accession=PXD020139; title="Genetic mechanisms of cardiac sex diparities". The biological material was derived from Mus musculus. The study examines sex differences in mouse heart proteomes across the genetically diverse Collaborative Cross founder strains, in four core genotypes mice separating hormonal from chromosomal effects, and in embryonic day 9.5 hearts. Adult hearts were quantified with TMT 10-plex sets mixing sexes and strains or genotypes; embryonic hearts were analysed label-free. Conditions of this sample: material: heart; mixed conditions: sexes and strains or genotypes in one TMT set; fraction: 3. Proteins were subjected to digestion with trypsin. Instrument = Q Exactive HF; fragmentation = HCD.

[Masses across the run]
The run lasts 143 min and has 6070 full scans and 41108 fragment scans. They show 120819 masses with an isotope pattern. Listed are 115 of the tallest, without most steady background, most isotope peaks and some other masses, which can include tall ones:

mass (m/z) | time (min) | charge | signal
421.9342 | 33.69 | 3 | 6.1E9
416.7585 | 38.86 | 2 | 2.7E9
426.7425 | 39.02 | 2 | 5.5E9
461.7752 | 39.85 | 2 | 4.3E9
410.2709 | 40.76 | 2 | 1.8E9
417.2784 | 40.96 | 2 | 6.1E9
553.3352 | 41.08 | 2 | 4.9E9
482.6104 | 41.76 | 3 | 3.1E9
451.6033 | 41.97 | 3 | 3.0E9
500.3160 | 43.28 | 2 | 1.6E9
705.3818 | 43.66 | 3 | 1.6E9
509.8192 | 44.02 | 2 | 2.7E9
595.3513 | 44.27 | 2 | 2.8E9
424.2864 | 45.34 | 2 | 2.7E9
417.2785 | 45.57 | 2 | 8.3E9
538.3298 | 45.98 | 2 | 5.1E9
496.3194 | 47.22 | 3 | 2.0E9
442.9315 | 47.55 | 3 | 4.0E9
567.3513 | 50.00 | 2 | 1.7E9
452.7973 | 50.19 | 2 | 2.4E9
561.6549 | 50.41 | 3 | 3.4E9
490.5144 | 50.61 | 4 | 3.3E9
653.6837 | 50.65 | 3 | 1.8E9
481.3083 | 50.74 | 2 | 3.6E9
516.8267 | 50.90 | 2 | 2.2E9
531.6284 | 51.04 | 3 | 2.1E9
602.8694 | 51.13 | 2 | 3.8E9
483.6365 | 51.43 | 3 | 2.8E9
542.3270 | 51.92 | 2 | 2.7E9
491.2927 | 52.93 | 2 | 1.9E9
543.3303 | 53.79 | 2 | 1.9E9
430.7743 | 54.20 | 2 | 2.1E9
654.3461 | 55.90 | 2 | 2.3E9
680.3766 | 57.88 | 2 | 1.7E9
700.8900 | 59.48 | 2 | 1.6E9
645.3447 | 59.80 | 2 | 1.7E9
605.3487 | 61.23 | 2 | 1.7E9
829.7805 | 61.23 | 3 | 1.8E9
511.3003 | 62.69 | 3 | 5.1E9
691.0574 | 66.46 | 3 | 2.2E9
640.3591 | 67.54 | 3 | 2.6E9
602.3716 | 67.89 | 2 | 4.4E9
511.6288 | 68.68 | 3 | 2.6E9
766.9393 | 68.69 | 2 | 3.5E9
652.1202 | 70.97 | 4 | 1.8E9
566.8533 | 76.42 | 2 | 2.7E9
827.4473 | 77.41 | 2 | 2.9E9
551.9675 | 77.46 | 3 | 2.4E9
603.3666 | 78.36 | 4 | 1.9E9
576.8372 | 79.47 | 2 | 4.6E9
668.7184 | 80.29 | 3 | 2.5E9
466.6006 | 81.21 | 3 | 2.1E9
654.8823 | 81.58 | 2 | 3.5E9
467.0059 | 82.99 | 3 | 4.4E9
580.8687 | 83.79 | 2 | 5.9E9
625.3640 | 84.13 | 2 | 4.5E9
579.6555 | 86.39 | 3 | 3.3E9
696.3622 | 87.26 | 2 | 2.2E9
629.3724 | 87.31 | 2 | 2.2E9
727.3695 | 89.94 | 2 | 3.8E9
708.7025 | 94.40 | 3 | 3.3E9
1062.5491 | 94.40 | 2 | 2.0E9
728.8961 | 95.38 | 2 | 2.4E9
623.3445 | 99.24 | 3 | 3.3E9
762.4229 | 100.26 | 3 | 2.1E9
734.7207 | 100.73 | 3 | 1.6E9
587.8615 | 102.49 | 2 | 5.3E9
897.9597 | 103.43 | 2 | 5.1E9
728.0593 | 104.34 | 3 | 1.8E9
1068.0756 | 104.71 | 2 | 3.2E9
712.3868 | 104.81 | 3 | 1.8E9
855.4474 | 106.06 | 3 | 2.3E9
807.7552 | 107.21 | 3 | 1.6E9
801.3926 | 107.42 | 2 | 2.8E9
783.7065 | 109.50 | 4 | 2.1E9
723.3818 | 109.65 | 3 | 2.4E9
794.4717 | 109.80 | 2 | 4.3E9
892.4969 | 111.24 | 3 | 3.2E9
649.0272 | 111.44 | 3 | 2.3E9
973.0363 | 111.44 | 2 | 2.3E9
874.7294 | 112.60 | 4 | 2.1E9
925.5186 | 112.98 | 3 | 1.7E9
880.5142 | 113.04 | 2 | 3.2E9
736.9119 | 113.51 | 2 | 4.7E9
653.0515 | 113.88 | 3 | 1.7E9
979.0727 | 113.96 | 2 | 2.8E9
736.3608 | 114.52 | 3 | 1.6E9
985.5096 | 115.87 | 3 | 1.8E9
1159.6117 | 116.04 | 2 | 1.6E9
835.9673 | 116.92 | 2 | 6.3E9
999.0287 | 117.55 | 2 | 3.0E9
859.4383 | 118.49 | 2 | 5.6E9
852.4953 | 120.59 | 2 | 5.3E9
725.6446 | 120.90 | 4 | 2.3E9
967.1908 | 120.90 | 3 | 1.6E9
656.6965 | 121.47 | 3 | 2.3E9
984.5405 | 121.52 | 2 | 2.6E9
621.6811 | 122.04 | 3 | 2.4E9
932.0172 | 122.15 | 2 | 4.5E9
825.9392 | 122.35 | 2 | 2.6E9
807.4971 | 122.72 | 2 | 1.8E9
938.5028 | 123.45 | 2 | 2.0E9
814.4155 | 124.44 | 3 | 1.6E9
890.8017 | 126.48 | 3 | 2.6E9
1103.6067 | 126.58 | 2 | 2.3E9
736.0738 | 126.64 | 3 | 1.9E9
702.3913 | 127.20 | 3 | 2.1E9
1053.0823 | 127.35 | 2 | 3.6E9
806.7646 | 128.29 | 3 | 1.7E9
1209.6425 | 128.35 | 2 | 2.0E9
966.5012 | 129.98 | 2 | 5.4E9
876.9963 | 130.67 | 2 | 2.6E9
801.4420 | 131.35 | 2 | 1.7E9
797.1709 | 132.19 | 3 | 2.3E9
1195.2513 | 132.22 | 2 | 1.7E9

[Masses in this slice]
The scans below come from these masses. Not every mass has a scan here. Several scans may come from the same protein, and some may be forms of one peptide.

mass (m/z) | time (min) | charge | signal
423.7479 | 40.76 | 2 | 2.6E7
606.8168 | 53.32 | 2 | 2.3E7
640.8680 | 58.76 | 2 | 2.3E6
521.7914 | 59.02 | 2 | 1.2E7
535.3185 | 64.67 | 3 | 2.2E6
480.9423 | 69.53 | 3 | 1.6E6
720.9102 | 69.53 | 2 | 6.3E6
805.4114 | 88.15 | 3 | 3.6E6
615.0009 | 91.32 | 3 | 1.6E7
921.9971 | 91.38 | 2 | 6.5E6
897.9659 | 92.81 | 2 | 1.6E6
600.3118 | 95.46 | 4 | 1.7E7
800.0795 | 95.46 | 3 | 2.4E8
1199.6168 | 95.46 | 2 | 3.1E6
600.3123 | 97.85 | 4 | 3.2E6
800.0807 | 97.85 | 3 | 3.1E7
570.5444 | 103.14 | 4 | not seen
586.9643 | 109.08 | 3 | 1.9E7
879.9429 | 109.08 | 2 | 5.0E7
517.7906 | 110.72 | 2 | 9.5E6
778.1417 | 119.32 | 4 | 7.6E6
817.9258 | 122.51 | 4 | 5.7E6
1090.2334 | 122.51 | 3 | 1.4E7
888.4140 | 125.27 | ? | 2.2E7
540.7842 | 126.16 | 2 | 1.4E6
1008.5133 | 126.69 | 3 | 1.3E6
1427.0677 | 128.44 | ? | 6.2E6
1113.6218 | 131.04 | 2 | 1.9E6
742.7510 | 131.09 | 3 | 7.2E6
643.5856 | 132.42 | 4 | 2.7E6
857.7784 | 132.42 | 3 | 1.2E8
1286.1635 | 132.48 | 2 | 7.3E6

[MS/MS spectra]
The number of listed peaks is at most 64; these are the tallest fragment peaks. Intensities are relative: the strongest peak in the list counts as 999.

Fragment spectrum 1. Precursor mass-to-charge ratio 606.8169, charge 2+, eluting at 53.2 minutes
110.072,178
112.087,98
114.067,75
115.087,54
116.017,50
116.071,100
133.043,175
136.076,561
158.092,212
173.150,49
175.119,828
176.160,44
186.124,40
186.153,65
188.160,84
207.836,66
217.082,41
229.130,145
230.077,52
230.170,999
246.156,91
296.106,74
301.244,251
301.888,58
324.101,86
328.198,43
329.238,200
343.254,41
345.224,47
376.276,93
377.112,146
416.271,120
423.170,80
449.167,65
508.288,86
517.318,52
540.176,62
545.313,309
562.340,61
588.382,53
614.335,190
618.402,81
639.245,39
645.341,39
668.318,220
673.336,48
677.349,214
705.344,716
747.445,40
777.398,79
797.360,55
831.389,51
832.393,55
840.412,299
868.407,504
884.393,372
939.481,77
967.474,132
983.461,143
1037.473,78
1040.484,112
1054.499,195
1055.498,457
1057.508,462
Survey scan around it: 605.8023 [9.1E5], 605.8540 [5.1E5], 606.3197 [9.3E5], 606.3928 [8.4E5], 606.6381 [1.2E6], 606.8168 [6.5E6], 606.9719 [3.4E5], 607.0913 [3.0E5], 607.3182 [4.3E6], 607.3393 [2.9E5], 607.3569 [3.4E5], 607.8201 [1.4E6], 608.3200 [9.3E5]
Plausible peptides:
* [+229.1629]-VSEC[+57.0215]YVAR, 0.99
Marked peaks:
112.087 imm. R-NH3
133.043 imm. C(cam)
136.076 imm. Y
158.092 y1-NH3
175.119 y1
217.082 SE internal
229.130 y2-NH3
230.170 whole tag
246.156 y2
296.106 C[+57.0215]Y-CO internal
301.244 a1
324.101 C[+57.0215]Y internal
328.198 y3-NH3
329.238 b1
345.224 y3
377.112 SEC[+57.0215] internal
416.271 b2
423.170 C[+57.0215]YV internal
508.288 y4
517.318 a3
540.176 SEC[+57.0215]Y internal
545.313 b3
668.318 y5
677.349 a4
705.344 b4
797.360 y6
840.412 a5
868.407 b5
884.393 y7
939.481 a6
967.474 b6

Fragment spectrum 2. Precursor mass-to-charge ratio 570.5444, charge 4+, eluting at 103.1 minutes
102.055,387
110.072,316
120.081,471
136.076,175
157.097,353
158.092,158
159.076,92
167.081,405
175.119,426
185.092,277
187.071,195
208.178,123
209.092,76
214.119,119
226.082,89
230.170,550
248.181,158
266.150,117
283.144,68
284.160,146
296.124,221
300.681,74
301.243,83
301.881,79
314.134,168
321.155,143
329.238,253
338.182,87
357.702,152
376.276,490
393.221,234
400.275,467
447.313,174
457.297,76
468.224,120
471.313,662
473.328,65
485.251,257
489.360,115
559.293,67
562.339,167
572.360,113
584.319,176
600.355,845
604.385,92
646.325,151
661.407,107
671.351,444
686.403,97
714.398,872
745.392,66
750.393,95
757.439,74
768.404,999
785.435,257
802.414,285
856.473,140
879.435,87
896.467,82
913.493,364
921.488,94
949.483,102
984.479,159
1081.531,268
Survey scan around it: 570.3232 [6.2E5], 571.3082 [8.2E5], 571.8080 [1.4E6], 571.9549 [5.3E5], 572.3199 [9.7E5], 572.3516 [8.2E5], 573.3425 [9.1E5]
Plausible peptides:
* [+229.1629]-VAAENAAGVGEPSEPSVFYR, 0.99
Marked peaks:
102.055 imm. E
120.081 imm. F
136.076 imm. Y
157.097 GV internal
158.092 y1-NH3
159.076 GE-CO internal
167.081 PS-H2O internal
175.119 y1
185.092 PS internal
187.071 GE internal
214.119 GVG internal
230.170 whole tag
266.150 PSV-H2O internal
284.160 PSV internal
296.124 EPS-H2O internal
301.243 a1
314.134 EPS internal
321.155 y2-NH3
329.238 b1
338.182 y2
400.275 b2
468.224 y3-NH3
471.313 b3
485.251 y3
572.360 a4
584.319 y4
600.355 b4
671.351 y5
686.403 a5
714.398 b5
750.393 y6-H2O
757.439 a6
768.404 y6
785.435 b6
856.473 b7
879.435 y7-H2O
896.467 b8-NH3
913.493 b8
984.479 y8
1081.531 y9

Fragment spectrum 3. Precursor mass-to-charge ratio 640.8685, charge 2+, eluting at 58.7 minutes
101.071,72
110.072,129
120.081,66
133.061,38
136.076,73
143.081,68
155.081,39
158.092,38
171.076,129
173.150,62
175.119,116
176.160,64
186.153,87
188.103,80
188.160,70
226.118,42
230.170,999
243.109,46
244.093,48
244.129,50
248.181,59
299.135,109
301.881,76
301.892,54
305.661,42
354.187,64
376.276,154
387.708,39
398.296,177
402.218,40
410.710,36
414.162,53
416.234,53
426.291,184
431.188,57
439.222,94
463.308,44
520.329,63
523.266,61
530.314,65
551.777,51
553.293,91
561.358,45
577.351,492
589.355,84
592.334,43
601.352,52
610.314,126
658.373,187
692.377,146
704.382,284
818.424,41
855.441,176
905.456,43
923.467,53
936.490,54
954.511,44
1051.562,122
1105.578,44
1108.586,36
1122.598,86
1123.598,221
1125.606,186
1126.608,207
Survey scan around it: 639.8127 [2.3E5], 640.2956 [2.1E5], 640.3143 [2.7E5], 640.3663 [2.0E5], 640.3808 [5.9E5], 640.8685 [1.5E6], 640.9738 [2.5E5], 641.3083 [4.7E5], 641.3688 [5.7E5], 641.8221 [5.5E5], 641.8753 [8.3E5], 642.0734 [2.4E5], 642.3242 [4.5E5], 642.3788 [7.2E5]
Plausible peptides:
* [+229.1629]-PVYDGGSK[+229.1629], 0.99
Marked peaks:
136.076 imm. Y
230.170 whole tag
376.276 y1
398.296 a2
426.291 b2
463.308 y2
520.329 y3
561.358 a3
577.351 y4
589.355 b3
692.377 y5
704.382 b4
818.424 b6
855.441 y6
905.456 b7
936.490 y7-H2O
954.511 y7

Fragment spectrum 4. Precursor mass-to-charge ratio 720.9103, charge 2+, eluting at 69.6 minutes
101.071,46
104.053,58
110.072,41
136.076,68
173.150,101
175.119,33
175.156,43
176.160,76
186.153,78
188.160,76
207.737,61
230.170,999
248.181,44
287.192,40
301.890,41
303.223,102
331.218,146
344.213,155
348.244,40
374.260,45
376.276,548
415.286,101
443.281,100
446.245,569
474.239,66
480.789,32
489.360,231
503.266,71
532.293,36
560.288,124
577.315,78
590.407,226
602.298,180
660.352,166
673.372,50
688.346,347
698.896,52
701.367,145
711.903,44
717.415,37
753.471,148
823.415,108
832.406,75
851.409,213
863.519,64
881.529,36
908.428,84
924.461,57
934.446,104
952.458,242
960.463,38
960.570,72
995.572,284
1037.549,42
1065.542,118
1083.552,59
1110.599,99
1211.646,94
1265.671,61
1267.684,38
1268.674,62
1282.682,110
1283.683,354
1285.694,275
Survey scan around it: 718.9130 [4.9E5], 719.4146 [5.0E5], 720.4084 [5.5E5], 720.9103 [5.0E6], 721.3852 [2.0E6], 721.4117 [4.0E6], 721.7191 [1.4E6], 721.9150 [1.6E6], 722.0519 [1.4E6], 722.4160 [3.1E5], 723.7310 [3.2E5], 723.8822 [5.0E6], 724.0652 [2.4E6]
Plausible peptides:
* [+229.1629]-TDGGQYTLK[+229.1629], 0.99
Marked peaks:
101.071 imm. Q
136.076 imm. Y
230.170 whole tag
303.223 a1
331.218 b1
376.276 y1
446.245 b2
489.360 y2
503.266 b3
532.293 a4
560.288 b4
590.407 y3
660.352 a5
688.346 b5
711.903 parent-H2O++
753.471 y4
823.415 a6
851.409 b6
863.519 y5-H2O
881.529 y5
924.461 a7
934.446 b7-H2O
952.458 b7
995.572 y7
1037.549 a8
1065.542 b8
1110.599 y8

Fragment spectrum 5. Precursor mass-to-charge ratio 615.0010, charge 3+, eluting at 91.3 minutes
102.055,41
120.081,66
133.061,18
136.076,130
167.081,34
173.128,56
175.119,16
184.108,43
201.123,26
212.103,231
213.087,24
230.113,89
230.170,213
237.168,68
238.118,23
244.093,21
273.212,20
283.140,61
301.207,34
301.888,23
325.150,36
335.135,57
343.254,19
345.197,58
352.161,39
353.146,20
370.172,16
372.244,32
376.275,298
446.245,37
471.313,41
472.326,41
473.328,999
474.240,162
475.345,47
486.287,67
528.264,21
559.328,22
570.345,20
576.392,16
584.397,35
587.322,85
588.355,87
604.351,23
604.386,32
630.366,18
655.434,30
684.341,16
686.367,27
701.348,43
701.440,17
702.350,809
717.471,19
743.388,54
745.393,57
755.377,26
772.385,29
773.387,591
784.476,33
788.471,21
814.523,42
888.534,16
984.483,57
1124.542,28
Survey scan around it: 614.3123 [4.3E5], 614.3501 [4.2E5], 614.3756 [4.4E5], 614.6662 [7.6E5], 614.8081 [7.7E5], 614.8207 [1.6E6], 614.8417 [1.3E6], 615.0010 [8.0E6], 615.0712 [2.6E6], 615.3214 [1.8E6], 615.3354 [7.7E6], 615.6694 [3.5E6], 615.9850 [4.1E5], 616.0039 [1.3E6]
Plausible peptides:
* [+229.1629]-DEIDAPNASLDPK[+229.1629], 0.99
Marked peaks:
102.055 imm. E
173.128 SL-CO internal
184.108 PN-CO internal
201.123 SL internal
212.103 PN internal
213.087 DP internal
230.170 whole tag
237.168 y2++
283.140 APN internal
345.197 b1
370.172 PNAS internal
376.275 y1
446.245 a2
473.328 y2
474.240 b2
559.328 a3
570.345 y3-H2O
587.322 b3
588.355 y3
684.341 b4-H2O
701.440 y4
702.350 b4
745.393 a5
755.377 b5-H2O
773.387 b5
788.471 y5
984.483 b7
1124.542 b9-H2O

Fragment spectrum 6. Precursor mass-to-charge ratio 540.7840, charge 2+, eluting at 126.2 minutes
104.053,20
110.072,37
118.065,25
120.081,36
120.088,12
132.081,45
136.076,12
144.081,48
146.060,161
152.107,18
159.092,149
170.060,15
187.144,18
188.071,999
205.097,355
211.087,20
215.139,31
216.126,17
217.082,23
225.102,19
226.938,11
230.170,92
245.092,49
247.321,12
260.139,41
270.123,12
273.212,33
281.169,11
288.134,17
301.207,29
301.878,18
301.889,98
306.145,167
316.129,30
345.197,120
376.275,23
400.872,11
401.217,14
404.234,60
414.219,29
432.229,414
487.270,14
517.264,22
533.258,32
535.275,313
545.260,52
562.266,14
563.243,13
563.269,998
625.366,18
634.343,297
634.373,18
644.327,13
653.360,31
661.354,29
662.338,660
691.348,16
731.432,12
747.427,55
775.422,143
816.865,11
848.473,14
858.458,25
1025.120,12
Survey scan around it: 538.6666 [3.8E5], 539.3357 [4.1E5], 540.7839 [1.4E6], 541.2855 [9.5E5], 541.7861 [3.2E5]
Plausible peptides:
* [+229.1629]-DSMVLTW, 0.99
Marked peaks:
104.053 imm. M
159.092 imm. W
187.144 LT-CO internal
205.097 y1
215.139 LT internal
230.170 whole tag
288.134 y2-H2O
306.145 y2
345.197 b1
401.217 y3-H2O
404.234 a2
414.219 b2-H2O
432.229 b2
535.275 a3
545.260 b3-H2O
563.269 b3
634.343 a4
644.327 b4-H2O
662.338 b4
747.427 a5
775.422 b5
858.458 b6-H2O

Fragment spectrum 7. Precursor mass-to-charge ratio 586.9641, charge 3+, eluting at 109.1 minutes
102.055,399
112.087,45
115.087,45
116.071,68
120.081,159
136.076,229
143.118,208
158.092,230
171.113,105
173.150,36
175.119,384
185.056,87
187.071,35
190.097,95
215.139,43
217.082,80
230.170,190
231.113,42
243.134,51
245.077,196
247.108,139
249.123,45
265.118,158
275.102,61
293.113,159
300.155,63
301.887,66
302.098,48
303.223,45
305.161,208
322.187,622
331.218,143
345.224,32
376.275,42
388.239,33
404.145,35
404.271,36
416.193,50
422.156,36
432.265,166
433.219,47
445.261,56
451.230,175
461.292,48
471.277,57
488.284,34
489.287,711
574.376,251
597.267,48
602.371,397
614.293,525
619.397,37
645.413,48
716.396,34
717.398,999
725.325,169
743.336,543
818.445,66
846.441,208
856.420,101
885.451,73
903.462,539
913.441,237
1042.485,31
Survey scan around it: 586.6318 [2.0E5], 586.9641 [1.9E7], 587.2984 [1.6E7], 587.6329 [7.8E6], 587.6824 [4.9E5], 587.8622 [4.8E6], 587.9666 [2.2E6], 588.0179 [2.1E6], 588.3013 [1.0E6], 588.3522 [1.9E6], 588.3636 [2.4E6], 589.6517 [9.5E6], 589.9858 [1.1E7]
Plausible peptides:
* [+229.1629]-TTGLDEGLEYEFR, 0.99
Marked peaks:
102.055 imm. E
112.087 imm. R-NH3
120.081 imm. F
136.076 imm. Y
143.118 GL-CO internal
158.092 y1-NH3
171.113 GL internal
175.119 y1
187.071 EG internal
215.139 LE-CO internal
217.082 DE-CO internal
230.170 whole tag
243.134 LE internal
245.077 DE internal
265.118 EY-CO internal
275.102 EY-H2O internal
293.113 EY internal
300.155 EGL internal
302.098 DEG internal
303.223 a1
305.161 y2-NH3
322.187 y2
331.218 b1
404.145 EYE-H2O internal
404.271 a2
422.156 EYE internal
432.265 b2
433.219 y3-H2O
451.230 y3
461.292 a3
471.277 b3-H2O
489.287 b3
574.376 a4
597.267 y4-NH3
602.371 b4
614.293 y4
717.398 b5
725.325 y5-H2O
743.336 y5
818.445 a6
846.441 b6
856.420 y6
885.451 b7-H2O
903.462 b7
913.441 y7
1042.485 y8

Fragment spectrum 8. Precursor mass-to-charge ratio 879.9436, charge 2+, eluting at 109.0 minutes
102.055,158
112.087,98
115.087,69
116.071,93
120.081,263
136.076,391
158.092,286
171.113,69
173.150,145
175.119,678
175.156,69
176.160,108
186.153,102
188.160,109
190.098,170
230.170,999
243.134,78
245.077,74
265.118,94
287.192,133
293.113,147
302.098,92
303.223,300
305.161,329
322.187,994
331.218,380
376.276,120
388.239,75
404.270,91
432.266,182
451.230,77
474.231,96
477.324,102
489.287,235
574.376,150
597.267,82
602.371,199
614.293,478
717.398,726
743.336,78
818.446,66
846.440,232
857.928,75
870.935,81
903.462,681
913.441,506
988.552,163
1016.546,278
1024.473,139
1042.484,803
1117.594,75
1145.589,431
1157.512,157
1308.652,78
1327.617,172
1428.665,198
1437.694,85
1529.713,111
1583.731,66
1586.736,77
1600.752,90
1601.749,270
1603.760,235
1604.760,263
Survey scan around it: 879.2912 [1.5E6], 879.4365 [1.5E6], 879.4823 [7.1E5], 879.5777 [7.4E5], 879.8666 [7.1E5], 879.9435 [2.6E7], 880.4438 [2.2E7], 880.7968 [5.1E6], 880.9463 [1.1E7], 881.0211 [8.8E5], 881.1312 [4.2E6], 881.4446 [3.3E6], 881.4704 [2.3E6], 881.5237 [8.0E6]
Same neutral mass as scan 7, in a different charge state and at about the same time. Recurring here: scan 7's b7, y1, y2, y3, y4, y5, y7 and y8.
Plausible peptides:
* [+229.1629]-TTGLDEGLEYEFR, 0.99
Marked peaks:
102.055 imm. E
112.087 imm. R-NH3
120.081 imm. F
136.076 imm. Y
158.092 y1-NH3
171.113 GL internal
175.119 y1
230.170 whole tag
243.134 LE internal
245.077 DE internal
265.118 EY-CO internal
293.113 EY internal
302.098 DEG internal
303.223 a1
305.161 y2-NH3
322.187 y2
331.218 b1
404.270 a2
432.266 b2
451.230 y3
489.287 b3
574.376 a4
597.267 y4-NH3
602.371 b4
614.293 y4
717.398 b5
743.336 y5
818.446 a6
846.440 b6
870.935 parent-H2O++
903.462 b7
913.441 y7
988.552 a8
1016.546 b8
1024.473 y8-H2O
1042.484 y8
1117.594 a9
1145.589 b9
1157.512 y9
1308.652 b10
1327.617 y11
1428.665 y12
1437.694 b11

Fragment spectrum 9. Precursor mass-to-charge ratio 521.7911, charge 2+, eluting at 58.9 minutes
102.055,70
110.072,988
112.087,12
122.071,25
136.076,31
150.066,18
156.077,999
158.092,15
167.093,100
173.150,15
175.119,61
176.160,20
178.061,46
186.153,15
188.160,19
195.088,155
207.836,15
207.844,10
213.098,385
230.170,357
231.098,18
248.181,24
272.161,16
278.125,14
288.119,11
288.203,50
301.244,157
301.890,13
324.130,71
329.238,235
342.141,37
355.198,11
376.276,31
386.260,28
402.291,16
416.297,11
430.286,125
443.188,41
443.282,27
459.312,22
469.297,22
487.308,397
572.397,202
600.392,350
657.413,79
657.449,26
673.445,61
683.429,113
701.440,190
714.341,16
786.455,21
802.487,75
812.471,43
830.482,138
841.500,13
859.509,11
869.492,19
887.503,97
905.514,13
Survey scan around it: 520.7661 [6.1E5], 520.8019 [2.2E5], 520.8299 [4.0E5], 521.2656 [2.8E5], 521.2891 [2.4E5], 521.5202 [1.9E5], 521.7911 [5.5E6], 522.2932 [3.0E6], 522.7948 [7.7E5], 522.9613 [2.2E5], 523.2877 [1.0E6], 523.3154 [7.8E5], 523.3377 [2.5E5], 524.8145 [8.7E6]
Plausible peptides:
* [+229.1629]-VTGLTEGH, 0.99
Marked peaks:
102.055 imm. E
110.072 imm. H
156.077 y1
195.088 y2-H2O
213.098 y2
230.170 whole tag
231.098 TE internal
272.161 TGL internal
288.119 TEG internal
301.244 a1
324.130 y3-H2O
329.238 b1
342.141 y3
402.291 a2
430.286 b2
443.188 y4
459.312 a3
469.297 b3-H2O
487.308 b3
572.397 a4
600.392 b4
673.445 a5
683.429 b5-H2O
701.440 b5
714.341 y7
802.487 a6
812.471 b6-H2O
830.482 b6
859.509 a7
869.492 b7-H2O
887.503 b7

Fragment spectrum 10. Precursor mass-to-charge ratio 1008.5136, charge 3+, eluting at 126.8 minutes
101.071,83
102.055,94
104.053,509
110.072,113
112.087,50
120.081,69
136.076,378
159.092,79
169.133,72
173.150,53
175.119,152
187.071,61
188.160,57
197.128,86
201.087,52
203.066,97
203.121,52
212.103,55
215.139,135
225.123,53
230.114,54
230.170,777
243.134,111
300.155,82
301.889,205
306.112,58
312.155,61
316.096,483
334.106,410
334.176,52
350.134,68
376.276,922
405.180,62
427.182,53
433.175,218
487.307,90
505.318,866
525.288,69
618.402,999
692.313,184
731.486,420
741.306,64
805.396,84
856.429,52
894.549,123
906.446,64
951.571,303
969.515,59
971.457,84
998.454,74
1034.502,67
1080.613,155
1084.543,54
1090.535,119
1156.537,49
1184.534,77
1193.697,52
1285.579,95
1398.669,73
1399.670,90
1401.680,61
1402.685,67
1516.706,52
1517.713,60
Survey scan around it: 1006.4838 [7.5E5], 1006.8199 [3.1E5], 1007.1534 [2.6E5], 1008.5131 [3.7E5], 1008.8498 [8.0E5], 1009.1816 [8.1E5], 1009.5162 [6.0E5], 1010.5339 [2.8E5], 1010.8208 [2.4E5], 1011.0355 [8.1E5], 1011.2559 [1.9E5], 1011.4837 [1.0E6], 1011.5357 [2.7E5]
Plausible peptides:
* DSMVLTWTRPVDDGGAEIEGYILEK[+229.1629], 0.99
Marked peaks:
102.055 imm. E
104.053 imm. M
112.087 imm. R-NH3
136.076 imm. Y
159.092 imm. W
169.133 PV-CO internal
187.071 EG internal
197.128 PV internal
201.087 AE internal
203.066 b2
215.139 LT internal
225.123 EI-H2O internal
230.170 whole tag
243.134 EI internal
300.155 IEG internal
306.112 a3
312.155 PVD internal
316.096 b3-H2O
334.106 b3
334.176 GYI internal
350.134 EGY internal
376.276 y1
405.180 a4
427.182 PVDD internal
433.175 b4
487.307 y2-H2O
505.318 y2
618.402 y3
731.486 y4
894.549 y5
951.571 y6
1080.613 y7
1090.535 b9
1193.697 y8
1401.680 b12
1402.685 b12 iso1
1516.706 b13
1517.713 b13 iso1

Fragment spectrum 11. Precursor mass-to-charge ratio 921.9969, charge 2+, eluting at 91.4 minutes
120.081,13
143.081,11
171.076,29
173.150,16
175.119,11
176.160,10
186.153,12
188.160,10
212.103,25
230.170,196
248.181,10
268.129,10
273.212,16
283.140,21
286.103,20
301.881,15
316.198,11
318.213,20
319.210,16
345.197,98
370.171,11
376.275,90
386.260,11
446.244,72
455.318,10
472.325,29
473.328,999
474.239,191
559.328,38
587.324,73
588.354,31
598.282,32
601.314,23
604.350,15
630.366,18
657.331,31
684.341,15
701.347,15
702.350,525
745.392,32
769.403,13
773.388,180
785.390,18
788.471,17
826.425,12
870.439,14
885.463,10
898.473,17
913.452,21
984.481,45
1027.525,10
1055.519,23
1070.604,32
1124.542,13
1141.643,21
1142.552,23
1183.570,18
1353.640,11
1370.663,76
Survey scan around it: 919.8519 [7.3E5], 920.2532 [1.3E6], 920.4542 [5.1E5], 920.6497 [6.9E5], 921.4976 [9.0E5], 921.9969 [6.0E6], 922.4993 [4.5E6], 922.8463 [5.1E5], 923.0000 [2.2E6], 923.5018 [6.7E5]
The same neutral mass as scan 5, at another charge and at about the same time. Shared peaks include scan 5's b3, b4, b5, b7, y1, y2, y3 and y5.
Plausible peptides:
* [+229.1629]-DEIDAPNASLDPK[+229.1629], 0.99
Marked peaks:
212.103 PN internal
230.170 whole tag
283.140 APN internal
345.197 b1
370.171 PNAS internal
376.275 y1
446.244 a2
455.318 y2-H2O
473.328 y2
474.239 b2
559.328 a3
587.324 b3
588.354 y3
598.282 PNASLD internal
684.341 b4-H2O
702.350 b4
745.392 a5
773.388 b5
788.471 y5
870.439 b6
984.481 b7
1027.525 a8
1055.519 b8
1070.604 y8
1124.542 b9-H2O
1141.643 y9
1142.552 b9
1353.640 b11-NH3
1370.663 b11

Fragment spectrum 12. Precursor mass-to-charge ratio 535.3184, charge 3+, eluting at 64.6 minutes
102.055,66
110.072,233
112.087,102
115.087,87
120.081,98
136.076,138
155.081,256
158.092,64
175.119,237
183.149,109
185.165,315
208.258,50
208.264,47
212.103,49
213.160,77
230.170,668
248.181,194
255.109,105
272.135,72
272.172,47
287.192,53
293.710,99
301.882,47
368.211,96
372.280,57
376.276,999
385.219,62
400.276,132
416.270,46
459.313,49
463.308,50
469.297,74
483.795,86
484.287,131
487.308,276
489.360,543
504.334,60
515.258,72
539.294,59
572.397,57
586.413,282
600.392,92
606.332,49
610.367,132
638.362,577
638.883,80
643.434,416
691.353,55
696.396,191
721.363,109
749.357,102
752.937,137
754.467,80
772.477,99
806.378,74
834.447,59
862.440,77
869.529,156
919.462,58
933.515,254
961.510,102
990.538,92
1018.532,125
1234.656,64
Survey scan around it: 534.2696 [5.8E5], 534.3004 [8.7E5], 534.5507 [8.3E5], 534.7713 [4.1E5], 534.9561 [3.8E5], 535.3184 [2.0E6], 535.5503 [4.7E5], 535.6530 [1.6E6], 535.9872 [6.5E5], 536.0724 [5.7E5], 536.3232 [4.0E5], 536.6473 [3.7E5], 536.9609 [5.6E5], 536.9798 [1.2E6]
Plausible peptides:
* VLDRPGPPEGPLK[+229.1629], 0.99
Marked peaks:
102.055 imm. E
112.087 imm. R-NH3
155.081 PG internal
185.165 a2
213.160 b2
230.170 whole tag
272.135 DR internal
293.710 y3++
368.211 b7++
376.276 y1
385.219 LDR internal
483.795 y7++
484.287 b4
489.360 y2
586.413 y3
610.367 a6
638.362 b6
638.883 y10++
643.434 y4
696.396 y11++
752.937 y12++
754.467 y5-H2O
772.477 y5
869.529 y6
933.515 a9
961.510 b9
990.538 a10
1018.532 b10

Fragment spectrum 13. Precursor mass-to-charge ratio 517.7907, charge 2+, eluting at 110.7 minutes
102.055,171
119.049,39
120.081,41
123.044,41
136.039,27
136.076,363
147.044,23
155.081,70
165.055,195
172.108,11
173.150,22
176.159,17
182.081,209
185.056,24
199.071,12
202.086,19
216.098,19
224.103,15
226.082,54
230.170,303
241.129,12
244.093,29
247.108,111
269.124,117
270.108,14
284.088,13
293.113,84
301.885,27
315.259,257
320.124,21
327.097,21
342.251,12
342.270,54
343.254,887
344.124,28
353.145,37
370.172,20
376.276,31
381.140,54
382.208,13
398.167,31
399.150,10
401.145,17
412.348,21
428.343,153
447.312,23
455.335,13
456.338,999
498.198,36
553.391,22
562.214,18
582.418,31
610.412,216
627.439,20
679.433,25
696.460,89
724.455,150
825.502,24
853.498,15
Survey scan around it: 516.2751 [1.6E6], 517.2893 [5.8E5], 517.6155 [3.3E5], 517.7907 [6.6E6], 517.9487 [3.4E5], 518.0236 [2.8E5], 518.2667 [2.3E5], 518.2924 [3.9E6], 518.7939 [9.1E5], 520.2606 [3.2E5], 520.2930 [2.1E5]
Plausible peptides:
* [+229.1629]-LLPGNEY, 0.98
Marked peaks:
102.055 imm. E
136.076 imm. Y
155.081 PG internal
182.081 y1
216.098 NE-CO internal
226.082 NE-H2O internal
230.170 whole tag
244.093 NE internal
269.124 PGN internal
293.113 y2-H2O
315.259 a1
343.254 b1
382.208 LPGN internal
398.167 PGNE internal
428.343 a2
456.338 b2
553.391 b3
562.214 y5-NH3
582.418 a4
610.412 b4
696.460 a5
724.455 b5
825.502 a6
853.498 b6

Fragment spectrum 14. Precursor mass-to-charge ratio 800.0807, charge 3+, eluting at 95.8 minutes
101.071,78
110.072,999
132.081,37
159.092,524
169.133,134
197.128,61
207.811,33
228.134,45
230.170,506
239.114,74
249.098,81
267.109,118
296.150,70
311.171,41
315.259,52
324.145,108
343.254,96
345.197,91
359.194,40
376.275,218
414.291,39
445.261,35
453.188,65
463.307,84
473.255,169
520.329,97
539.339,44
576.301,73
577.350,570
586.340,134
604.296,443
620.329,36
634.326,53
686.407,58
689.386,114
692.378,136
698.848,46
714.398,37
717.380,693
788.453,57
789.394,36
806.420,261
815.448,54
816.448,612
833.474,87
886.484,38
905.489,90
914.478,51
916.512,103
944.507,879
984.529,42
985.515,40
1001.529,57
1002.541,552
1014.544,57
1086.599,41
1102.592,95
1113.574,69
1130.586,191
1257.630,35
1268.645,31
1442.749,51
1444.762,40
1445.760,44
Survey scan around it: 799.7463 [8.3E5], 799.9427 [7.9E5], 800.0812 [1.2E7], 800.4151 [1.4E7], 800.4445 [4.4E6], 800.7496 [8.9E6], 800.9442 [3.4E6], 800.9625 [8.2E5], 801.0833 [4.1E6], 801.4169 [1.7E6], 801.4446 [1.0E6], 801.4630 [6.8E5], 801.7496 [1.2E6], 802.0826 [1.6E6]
Plausible peptides:
* [+229.1629]-DQMLVQWHEPVNDGGSK[+229.1629], 0.99
Marked peaks:
101.071 imm. Q
110.072 imm. H
159.092 imm. W
169.133 PV-CO internal
197.128 PV internal
228.134 VQ internal
230.170 whole tag
239.114 HE-CO internal
249.098 HE-H2O internal
267.109 HE internal
296.150 WH-CO internal
311.171 PVN internal
324.145 WH internal
345.197 b1
376.275 y1
445.261 a2
453.188 WHE internal
463.307 y2
473.255 b2
520.329 y3
576.301 a3
577.350 y4
604.296 b3
634.326 b8++
689.386 a4
692.378 y5
698.848 b9++
717.380 b4
788.453 a5
789.394 y6-NH3
806.420 y6
816.448 b5
905.489 y7
916.512 a6
944.507 b6
984.529 y8-H2O
985.515 y8-NH3
1002.541 y8
1102.592 a7
1130.586 b7
1268.645 y10

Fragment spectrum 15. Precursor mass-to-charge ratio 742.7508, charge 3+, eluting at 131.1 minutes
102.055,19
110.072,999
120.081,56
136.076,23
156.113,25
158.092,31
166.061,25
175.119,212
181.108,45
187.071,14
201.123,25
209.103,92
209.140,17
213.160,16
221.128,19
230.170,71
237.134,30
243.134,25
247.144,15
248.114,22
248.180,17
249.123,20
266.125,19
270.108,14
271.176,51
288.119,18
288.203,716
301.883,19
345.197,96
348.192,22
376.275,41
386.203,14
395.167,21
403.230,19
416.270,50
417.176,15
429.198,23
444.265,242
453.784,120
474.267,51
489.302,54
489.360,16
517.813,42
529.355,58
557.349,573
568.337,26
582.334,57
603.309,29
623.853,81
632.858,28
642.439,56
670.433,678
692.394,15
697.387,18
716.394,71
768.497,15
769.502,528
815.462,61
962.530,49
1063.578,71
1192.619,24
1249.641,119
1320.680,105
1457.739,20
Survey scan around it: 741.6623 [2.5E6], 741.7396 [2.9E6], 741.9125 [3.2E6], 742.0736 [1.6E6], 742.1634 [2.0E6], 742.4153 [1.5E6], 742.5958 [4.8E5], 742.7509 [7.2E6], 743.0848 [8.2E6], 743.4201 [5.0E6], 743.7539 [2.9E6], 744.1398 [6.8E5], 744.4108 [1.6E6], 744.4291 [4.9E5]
Plausible peptides:
* [+229.1629]-DVIIVHAGETFVLEADIR, 0.99
Marked peaks:
102.055 imm. E
110.072 imm. H
120.081 imm. F
158.092 y1-NH3
175.119 y1
181.108 HA-CO internal
187.071 GE internal
209.103 HA internal
209.140 VH-CO internal
213.160 VI internal
221.128 TF-CO internal
230.170 whole tag
237.134 VH internal
243.134 LE internal
247.144 FV internal
249.123 TF internal
266.125 HAG internal
270.108 GET-H2O internal
271.176 y2-NH3
288.119 GET internal
288.203 y2
345.197 b1
348.192 TFV internal
386.203 y3-NH3
395.167 HAGE internal
403.230 y3
416.270 a2
429.198 LEAD internal
444.265 b2
453.784 b6++
474.267 y4
489.302 b7++
517.813 b8++
529.355 a3
557.349 b3
582.334 b9++
603.309 y5
623.853 b10-H2O++
632.858 b10++
642.439 a4
670.433 b4
697.387 b11-H2O++
716.394 y6
769.502 b5
815.462 y7
962.530 y8
1063.578 y9
1192.619 y10
1249.641 y11
1320.680 y12
1457.739 y13

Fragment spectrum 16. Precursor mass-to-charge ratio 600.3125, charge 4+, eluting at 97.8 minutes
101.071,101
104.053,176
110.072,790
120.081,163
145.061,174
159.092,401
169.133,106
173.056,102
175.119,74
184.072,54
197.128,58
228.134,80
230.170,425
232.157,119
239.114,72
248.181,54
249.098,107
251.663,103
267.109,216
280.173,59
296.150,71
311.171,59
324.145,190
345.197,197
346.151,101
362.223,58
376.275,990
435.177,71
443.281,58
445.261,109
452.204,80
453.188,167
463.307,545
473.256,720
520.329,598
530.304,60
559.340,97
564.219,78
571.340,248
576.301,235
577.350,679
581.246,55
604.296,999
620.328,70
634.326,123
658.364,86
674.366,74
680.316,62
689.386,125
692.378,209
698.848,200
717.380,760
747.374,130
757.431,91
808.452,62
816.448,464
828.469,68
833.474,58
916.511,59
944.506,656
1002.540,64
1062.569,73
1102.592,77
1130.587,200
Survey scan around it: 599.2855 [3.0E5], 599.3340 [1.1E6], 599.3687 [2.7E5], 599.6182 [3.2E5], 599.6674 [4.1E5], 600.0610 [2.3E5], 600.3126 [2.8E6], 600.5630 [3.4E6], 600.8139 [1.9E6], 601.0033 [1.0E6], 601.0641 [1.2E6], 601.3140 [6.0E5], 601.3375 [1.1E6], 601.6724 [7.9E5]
The same neutral mass as scan 14, at another charge, but 2 min later. Recurring here: scan 14's b8++, b9++, y1, y2, y3, y4, y5 and y8.
Plausible peptides:
* [+229.1629]-DQMLVQWHEPVNDGGSK[+229.1629], 0.99
Marked peaks:
101.071 imm. Q
104.053 imm. M
110.072 imm. H
145.061 GS internal
159.092 imm. W
169.133 PV-CO internal
173.056 DG internal
197.128 PV internal
228.134 VQ internal
230.170 whole tag
232.157 y2++
239.114 HE-CO internal
249.098 HE-H2O internal
251.663 y3-H2O++
267.109 HE internal
280.173 y4-H2O++
296.150 WH-CO internal
311.171 PVN internal
324.145 WH internal
345.197 b1
376.275 y1
435.177 WHE-H2O internal
445.261 a2
452.204 QWH internal
453.188 WHE internal
463.307 y2
473.256 b2
520.329 y3
559.340 y4-H2O
576.301 a3
577.350 y4
581.246 QWHE internal
604.296 b3
634.326 b8++
674.366 y5-H2O
689.386 a4
692.378 y5
698.848 b9++
717.380 b4
747.374 b10++
816.448 b5
916.511 a6
944.506 b6
1002.540 y8
1102.592 a7
1130.587 b7

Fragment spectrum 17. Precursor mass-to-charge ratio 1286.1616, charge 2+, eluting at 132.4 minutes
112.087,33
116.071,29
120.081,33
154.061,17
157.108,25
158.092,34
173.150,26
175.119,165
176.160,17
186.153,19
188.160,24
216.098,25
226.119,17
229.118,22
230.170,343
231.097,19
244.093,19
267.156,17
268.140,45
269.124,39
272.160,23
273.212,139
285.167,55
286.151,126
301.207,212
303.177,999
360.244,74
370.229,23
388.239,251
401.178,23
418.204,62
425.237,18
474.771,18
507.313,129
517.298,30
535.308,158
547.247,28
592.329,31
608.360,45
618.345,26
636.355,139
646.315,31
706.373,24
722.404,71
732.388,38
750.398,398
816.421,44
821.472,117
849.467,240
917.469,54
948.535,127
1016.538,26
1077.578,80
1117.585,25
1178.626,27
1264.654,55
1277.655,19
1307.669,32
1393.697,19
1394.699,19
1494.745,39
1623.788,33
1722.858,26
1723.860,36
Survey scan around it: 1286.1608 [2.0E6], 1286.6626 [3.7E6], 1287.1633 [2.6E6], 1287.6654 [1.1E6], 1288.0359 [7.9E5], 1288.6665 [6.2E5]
Plausible peptides:
* [+229.1629]-ASFTNVVETEFTVTGLVEDQR, 0.99
Marked peaks:
112.087 imm. R-NH3
120.081 imm. F
157.108 y1-H2O
158.092 y1-NH3
175.119 y1
216.098 TN internal
229.118 VE internal
230.170 whole tag
231.097 ET internal
244.093 DQ internal
272.160 TGL internal
273.212 a1
285.167 y2-H2O
286.151 y2-NH3
301.207 b1
303.177 y2
360.244 a2
370.229 b2-H2O
388.239 b2
401.178 y3-NH3
418.204 y3
507.313 a3
517.298 b3-H2O
535.308 b3
547.247 y4
608.360 a4
618.345 b4-H2O
636.355 b4
646.315 y5
722.404 a5
732.388 b5-H2O
750.398 b5
816.421 y7
821.472 a6
849.467 b6
917.469 y8
948.535 b7
1016.538 y9
1077.578 b8
1117.585 y10
1178.626 b9
1264.654 y11
1277.655 parent-NH3++
1307.669 b10
1393.697 y12
1394.699 y12 iso1
1494.745 y13
1623.788 y14
1722.858 y15
1723.860 y15 iso1

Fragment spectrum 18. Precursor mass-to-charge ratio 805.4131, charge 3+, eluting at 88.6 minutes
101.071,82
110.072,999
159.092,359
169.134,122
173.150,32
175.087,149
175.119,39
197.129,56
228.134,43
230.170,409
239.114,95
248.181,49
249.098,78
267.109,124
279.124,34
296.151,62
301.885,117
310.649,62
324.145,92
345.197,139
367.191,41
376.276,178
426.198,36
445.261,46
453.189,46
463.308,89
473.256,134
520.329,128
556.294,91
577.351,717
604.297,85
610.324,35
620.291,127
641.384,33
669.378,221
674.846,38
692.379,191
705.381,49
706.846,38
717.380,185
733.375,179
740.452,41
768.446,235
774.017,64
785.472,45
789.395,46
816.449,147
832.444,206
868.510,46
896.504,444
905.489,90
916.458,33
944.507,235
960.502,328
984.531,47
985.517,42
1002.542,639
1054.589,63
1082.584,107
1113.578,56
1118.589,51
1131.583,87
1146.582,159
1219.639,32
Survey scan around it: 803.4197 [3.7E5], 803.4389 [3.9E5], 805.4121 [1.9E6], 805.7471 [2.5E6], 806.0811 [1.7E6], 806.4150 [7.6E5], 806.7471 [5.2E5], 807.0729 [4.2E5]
Relative to scan 16, the neutral mass is about 16.00 Da heavier. The peaks in common include scan 16's b1, b2, y1, y2, y3, y4, y5 and y8. Shifted by that mass: scan 16's b3 to 620.291, b4 to 733.375, b5 to 832.444, b6 to 960.502, b7 to 1146.582.
Plausible peptides:
* [+229.1629]-DQM[+15.9949]LVQWHEPVNDGGSK[+229.1629], 0.99
Marked peaks:
101.071 imm. Q
110.072 imm. H
159.092 imm. W
169.134 PV-CO internal
197.129 PV internal
228.134 VQ internal
230.170 whole tag
239.114 HE-CO internal
249.098 HE-H2O internal
267.109 HE internal
296.151 WH-CO internal
324.145 WH internal
345.197 b1
376.276 y1
426.198 PVND internal
445.261 a2
453.189 WHE internal
463.308 y2
473.256 b2
520.329 y3
556.294 b3-CH4SO
577.351 y4
620.291 b3
669.378 b4-CH4SO
692.379 y5
705.381 a4
706.846 b9++
733.375 b4
768.446 b5-CH4SO
789.395 y6-NH3
832.444 b5
896.504 b6-CH4SO
905.489 y7
960.502 b6
984.531 y8-H2O
985.517 y8-NH3
1002.542 y8
1082.584 b7-CH4SO
1113.578 y9-H2O
1118.589 a7
1131.583 y9
1146.582 b7
1219.639 b8-CH4SO

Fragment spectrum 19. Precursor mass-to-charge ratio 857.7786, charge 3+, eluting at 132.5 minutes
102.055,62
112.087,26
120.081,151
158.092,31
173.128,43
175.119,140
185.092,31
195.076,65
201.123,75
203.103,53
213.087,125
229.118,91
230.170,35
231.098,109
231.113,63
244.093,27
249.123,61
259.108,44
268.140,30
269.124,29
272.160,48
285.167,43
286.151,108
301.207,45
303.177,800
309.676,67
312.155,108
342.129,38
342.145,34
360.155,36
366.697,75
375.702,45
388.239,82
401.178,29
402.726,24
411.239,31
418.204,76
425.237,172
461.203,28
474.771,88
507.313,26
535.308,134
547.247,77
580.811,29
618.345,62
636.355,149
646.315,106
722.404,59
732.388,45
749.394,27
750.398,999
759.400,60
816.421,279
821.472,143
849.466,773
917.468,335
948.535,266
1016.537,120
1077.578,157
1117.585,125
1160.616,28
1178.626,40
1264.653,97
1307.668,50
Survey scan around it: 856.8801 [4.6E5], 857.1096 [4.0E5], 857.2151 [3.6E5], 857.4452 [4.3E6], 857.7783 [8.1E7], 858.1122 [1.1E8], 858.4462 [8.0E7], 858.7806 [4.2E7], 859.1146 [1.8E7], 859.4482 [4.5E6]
Same neutral mass as scan 17, in a different charge state and at about the same time. The peaks in common include scan 17's y3, y4, y5, y7, y8, y9, y10 and y11.
Plausible peptides:
* [+229.1629]-ASFTNVVETEFTVTGLVEDQR, 0.99
Marked peaks:
102.055 imm. E
112.087 imm. R-NH3
120.081 imm. F
158.092 y1-NH3
173.128 TV-CO internal
175.119 y1
201.123 TV internal
203.103 ET-CO internal
213.087 ET-H2O internal
229.118 VE internal
230.170 whole tag
231.098 ET internal
231.113 FT-H2O internal
244.093 DQ internal
249.123 FT internal
272.160 TGL internal
285.167 y2-H2O
286.151 y2-NH3
301.207 b1
303.177 y2
388.239 b2
401.178 y3-NH3
418.204 y3
507.313 a3
535.308 b3
547.247 y4
618.345 b4-H2O
636.355 b4
646.315 y5
722.404 a5
732.388 b5-H2O
750.398 b5
759.400 y6
816.421 y7
821.472 a6
849.466 b6
917.468 y8
948.535 b7
1016.537 y9
1077.578 b8
1117.585 y10
1160.616 b9-H2O
1178.626 b9
1264.653 y11
1307.668 b10

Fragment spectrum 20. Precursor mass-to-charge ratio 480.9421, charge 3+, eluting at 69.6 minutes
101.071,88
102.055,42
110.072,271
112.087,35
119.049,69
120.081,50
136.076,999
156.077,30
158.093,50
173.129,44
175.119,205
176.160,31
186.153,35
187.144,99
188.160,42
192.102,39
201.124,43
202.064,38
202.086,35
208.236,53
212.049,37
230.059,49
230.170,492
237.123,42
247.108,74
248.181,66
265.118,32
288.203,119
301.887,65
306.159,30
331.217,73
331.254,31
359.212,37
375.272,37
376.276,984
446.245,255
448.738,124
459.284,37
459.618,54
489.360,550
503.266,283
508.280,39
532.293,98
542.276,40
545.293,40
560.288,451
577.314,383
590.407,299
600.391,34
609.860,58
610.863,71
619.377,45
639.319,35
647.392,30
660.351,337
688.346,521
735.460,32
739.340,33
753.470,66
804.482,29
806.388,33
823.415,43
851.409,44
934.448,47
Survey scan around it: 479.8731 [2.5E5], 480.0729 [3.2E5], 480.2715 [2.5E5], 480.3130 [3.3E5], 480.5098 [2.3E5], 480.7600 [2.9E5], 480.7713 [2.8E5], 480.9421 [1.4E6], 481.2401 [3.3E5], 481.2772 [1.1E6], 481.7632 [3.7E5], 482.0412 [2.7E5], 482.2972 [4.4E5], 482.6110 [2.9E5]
The same neutral mass as scan 4, in a different charge state and at about the same time. The peaks in common include that scan's b3, b4, b5, b6, y1, y2, y3 and y4.
Plausible peptides:
* [+229.1629]-TDGGQYTLK[+229.1629], 0.99
Marked peaks:
101.071 imm. Q
136.076 imm. Y
230.170 whole tag
237.123 YT-CO internal
247.108 YT-H2O internal
265.118 YT internal
331.217 b1
376.276 y1
446.245 b2
489.360 y2
503.266 b3
532.293 a4
542.276 b4-H2O
560.288 b4
590.407 y3
660.351 a5
688.346 b5
735.460 y4-H2O
753.470 y4
823.415 a6
851.409 b6
934.448 b7-H2O

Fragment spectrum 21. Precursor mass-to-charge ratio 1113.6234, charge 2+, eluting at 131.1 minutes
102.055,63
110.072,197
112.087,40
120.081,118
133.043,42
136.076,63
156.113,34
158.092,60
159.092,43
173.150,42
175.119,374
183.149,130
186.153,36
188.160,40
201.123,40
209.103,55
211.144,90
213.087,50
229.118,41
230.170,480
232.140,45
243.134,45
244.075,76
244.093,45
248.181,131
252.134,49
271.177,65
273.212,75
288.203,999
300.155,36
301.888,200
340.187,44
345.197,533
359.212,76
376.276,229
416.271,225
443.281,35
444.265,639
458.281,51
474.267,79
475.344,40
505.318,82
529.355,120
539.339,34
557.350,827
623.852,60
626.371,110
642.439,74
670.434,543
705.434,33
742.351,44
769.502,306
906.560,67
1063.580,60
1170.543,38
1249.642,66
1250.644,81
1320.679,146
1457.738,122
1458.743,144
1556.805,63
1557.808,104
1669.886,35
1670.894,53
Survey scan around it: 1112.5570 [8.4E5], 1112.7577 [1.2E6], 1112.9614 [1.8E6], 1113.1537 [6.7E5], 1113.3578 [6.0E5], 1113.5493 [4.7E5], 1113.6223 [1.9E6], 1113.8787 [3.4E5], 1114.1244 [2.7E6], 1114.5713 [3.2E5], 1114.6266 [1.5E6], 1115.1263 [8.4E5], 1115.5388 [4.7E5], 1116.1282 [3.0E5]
Same neutral mass as scan 15, at another charge and at about the same time. Recurring here: that scan's b5, y1, y2, y4, y9, y11, y12 and y13.
Plausible peptides:
* [+229.1629]-DVIIVHAGETFVLEADIR, 0.99
Marked peaks:
102.055 imm. E
110.072 imm. H
112.087 imm. R-NH3
120.081 imm. F
158.092 y1-NH3
175.119 y1
201.123 DI-CO internal
209.103 HA internal
229.118 DI internal
230.170 whole tag
243.134 LE internal
271.177 y2-NH3
288.203 y2
300.155 ADI internal
345.197 b1
416.271 a2
444.265 b2
474.267 y4
529.355 a3
539.339 b3-H2O
557.350 b3
623.852 b10-H2O++
642.439 a4
670.434 b4
769.502 b5
906.560 b6
1063.580 y9
1249.642 y11
1250.644 y11 iso1
1320.679 y12
1457.738 y13
1458.743 y13 iso1
1556.805 y14
1557.808 y14 iso1
1669.886 y15
1670.894 y15 iso1

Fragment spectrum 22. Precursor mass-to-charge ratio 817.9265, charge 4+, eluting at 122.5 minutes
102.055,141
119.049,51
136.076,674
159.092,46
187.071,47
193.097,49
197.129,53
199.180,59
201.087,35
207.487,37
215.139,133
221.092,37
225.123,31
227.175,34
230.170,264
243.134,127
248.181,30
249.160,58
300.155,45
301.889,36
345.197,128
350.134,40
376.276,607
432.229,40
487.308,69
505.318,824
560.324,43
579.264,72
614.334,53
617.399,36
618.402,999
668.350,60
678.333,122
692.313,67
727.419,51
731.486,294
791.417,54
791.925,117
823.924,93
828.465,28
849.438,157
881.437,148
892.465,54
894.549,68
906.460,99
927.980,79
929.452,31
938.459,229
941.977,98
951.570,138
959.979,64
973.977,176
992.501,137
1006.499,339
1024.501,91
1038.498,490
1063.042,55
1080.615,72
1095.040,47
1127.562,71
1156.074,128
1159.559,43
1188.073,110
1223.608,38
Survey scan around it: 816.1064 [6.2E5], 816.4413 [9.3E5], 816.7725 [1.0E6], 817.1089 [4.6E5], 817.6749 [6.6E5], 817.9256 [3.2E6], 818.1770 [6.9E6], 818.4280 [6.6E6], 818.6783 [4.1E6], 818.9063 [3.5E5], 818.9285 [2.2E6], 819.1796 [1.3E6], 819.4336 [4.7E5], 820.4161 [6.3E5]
Relative to scan 10, this peptide measures about 245.16 Da heavier. Recurring here: that scan's y1, y2, y3, y4, y5, y6 and y7. Shifted by that mass: that scan's b3 to 579.264, b4 to 678.333.
Plausible peptides:
* [+229.1629]-DSM[+15.9949]VLTWTRPVDDGGAEIEGYILEK[+229.1629], 0.99
Marked peaks:
102.055 imm. E
136.076 imm. Y
159.092 imm. W
187.071 EG internal
193.097 GY-CO internal
197.129 PV internal
199.180 IL-CO internal
201.087 AE internal
215.139 LT internal
221.092 GY internal
225.123 EI-H2O internal
227.175 IL internal
230.170 whole tag
243.134 EI internal
300.155 IEG internal
345.197 b1
350.134 EGY internal
376.276 y1
432.229 b2
487.308 y2-H2O
505.318 y2
579.264 b3
614.334 b4-CH4SO
618.402 y3
668.350 b9++
678.333 b4
727.419 b5-CH4SO
731.486 y4
791.417 b5
823.924 b12++
828.465 b6-CH4SO
881.437 b13++
892.465 b6
894.549 y5
929.452 b15-H2O++
938.459 b15++
951.570 y6
973.977 b16++
1038.498 b17++
1080.615 y7
1095.040 b18++
1159.559 b19++
1188.073 b20++

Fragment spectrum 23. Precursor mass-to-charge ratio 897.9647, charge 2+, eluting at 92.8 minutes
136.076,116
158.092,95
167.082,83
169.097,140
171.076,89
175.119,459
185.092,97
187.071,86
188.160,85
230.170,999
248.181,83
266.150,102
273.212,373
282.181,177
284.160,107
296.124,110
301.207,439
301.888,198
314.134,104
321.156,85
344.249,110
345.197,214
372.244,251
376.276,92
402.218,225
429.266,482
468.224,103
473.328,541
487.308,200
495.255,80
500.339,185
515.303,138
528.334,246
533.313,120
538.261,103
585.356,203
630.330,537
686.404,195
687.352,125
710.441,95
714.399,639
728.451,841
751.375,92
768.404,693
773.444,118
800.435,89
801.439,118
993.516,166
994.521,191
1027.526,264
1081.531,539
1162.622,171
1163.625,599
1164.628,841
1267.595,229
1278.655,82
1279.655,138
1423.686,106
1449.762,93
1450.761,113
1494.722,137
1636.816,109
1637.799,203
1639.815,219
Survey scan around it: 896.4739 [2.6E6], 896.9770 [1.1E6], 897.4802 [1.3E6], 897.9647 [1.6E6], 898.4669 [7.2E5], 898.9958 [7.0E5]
Relative to scan 2, the neutral mass is about 484.23 Da lighter. Recurring here: scan 2's y1, y6 and y9. Moved by the same mass: scan 2's b6 to 301.207 (b1 here), b7 to 372.244 (b2 here), b8 to 429.266 (b3 here).
Plausible peptides:
* [+229.1629]-AAGVGEPSEPSVFYR, 0.99
Marked peaks:
136.076 imm. Y
158.092 y1-NH3
175.119 y1
230.170 whole tag
266.150 PSV-H2O internal
273.212 a1
284.160 PSV internal
296.124 EPS-H2O internal
301.207 b1
314.134 EPS internal
321.156 y2-NH3
344.249 a2
372.244 b2
429.266 b3
468.224 y3-NH3
500.339 a4
528.334 b4
585.356 b5
686.404 a6
714.399 b6
751.375 y6-NH3
768.404 y6
1027.526 b9
1081.531 y9
1267.595 y11
1423.686 y13
1494.722 y14

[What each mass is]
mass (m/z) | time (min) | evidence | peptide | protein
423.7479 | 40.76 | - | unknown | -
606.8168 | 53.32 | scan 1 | [+229.1629]-VSEC[+57.0215]YVAR | Ttn
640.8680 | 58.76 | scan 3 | [+229.1629]-PVYDGGSK[+229.1629] | Ttn
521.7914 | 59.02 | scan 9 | [+229.1629]-VTGLTEGH | Ttn
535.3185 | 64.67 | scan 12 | VLDRPGPPEGPLK[+229.1629] | Ttn
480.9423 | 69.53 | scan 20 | [+229.1629]-TDGGQYTLK[+229.1629] | Ttn
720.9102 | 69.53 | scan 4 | [+229.1629]-TDGGQYTLK[+229.1629] | Ttn
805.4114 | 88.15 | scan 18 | [+229.1629]-DQM[+15.9949]LVQWHEPVNDGGSK[+229.1629] | Ttn
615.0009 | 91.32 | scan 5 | [+229.1629]-DEIDAPNASLDPK[+229.1629] | Ttn
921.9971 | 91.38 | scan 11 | [+229.1629]-DEIDAPNASLDPK[+229.1629] | Ttn
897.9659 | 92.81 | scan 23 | [+229.1629]-AAGVGEPSEPSVFYR | Ttn
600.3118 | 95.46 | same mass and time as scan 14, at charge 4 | [+229.1629]-DQMLVQWHEPVNDGGSK[+229.1629] | Ttn
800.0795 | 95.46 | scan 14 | [+229.1629]-DQMLVQWHEPVNDGGSK[+229.1629] | Ttn
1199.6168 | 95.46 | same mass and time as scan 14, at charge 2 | [+229.1629]-DQMLVQWHEPVNDGGSK[+229.1629] | Ttn
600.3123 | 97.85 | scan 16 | [+229.1629]-DQMLVQWHEPVNDGGSK[+229.1629] | Ttn
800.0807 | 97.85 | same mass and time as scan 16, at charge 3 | [+229.1629]-DQMLVQWHEPVNDGGSK[+229.1629] | Ttn
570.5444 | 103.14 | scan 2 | [+229.1629]-VAAENAAGVGEPSEPSVFYR | Ttn
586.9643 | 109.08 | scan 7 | [+229.1629]-TTGLDEGLEYEFR | Ttn
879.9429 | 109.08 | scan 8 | [+229.1629]-TTGLDEGLEYEFR | Ttn
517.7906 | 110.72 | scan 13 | [+229.1629]-LLPGNEY | Ttn
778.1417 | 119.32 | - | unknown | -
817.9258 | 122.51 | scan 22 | [+229.1629]-DSM[+15.9949]VLTWTRPVDDGGAEIEGYILEK[+229.1629] | Ttn
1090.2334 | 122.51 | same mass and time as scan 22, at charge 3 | [+229.1629]-DSM[+15.9949]VLTWTRPVDDGGAEIEGYILEK[+229.1629] | Ttn
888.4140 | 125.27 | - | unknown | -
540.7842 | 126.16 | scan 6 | [+229.1629]-DSMVLTW | Ttn
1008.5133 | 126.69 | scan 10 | DSMVLTWTRPVDDGGAEIEGYILEK[+229.1629] | Ttn
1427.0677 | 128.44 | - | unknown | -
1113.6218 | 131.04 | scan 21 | [+229.1629]-DVIIVHAGETFVLEADIR | Ttn
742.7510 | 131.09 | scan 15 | [+229.1629]-DVIIVHAGETFVLEADIR | Ttn
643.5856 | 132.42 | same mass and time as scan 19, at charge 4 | [+229.1629]-ASFTNVVETEFTVTGLVEDQR | Ttn
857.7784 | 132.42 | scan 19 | [+229.1629]-ASFTNVVETEFTVTGLVEDQR | Ttn
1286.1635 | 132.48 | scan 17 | [+229.1629]-ASFTNVVETEFTVTGLVEDQR | Ttn

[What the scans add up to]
- Scans 1, 2, 3, 4, 5, 6, 7, 8, 9, 10, 11, 12, 13, 14, 15, 16, 17, 18, 19, 20, 21, 22 and 23: 15 peptides of Titin (Ttn, A2ASS6). These scans cover residues 26308-26324, 26355-26367, 26382-26389, 26415-26422, 26441-26461, 26489-26501, 26504-26521, 26563-26571, 26587-26599, 26655-26661, 26705-26729, 26752-26759 and 26765-26784 of its 35213 residues.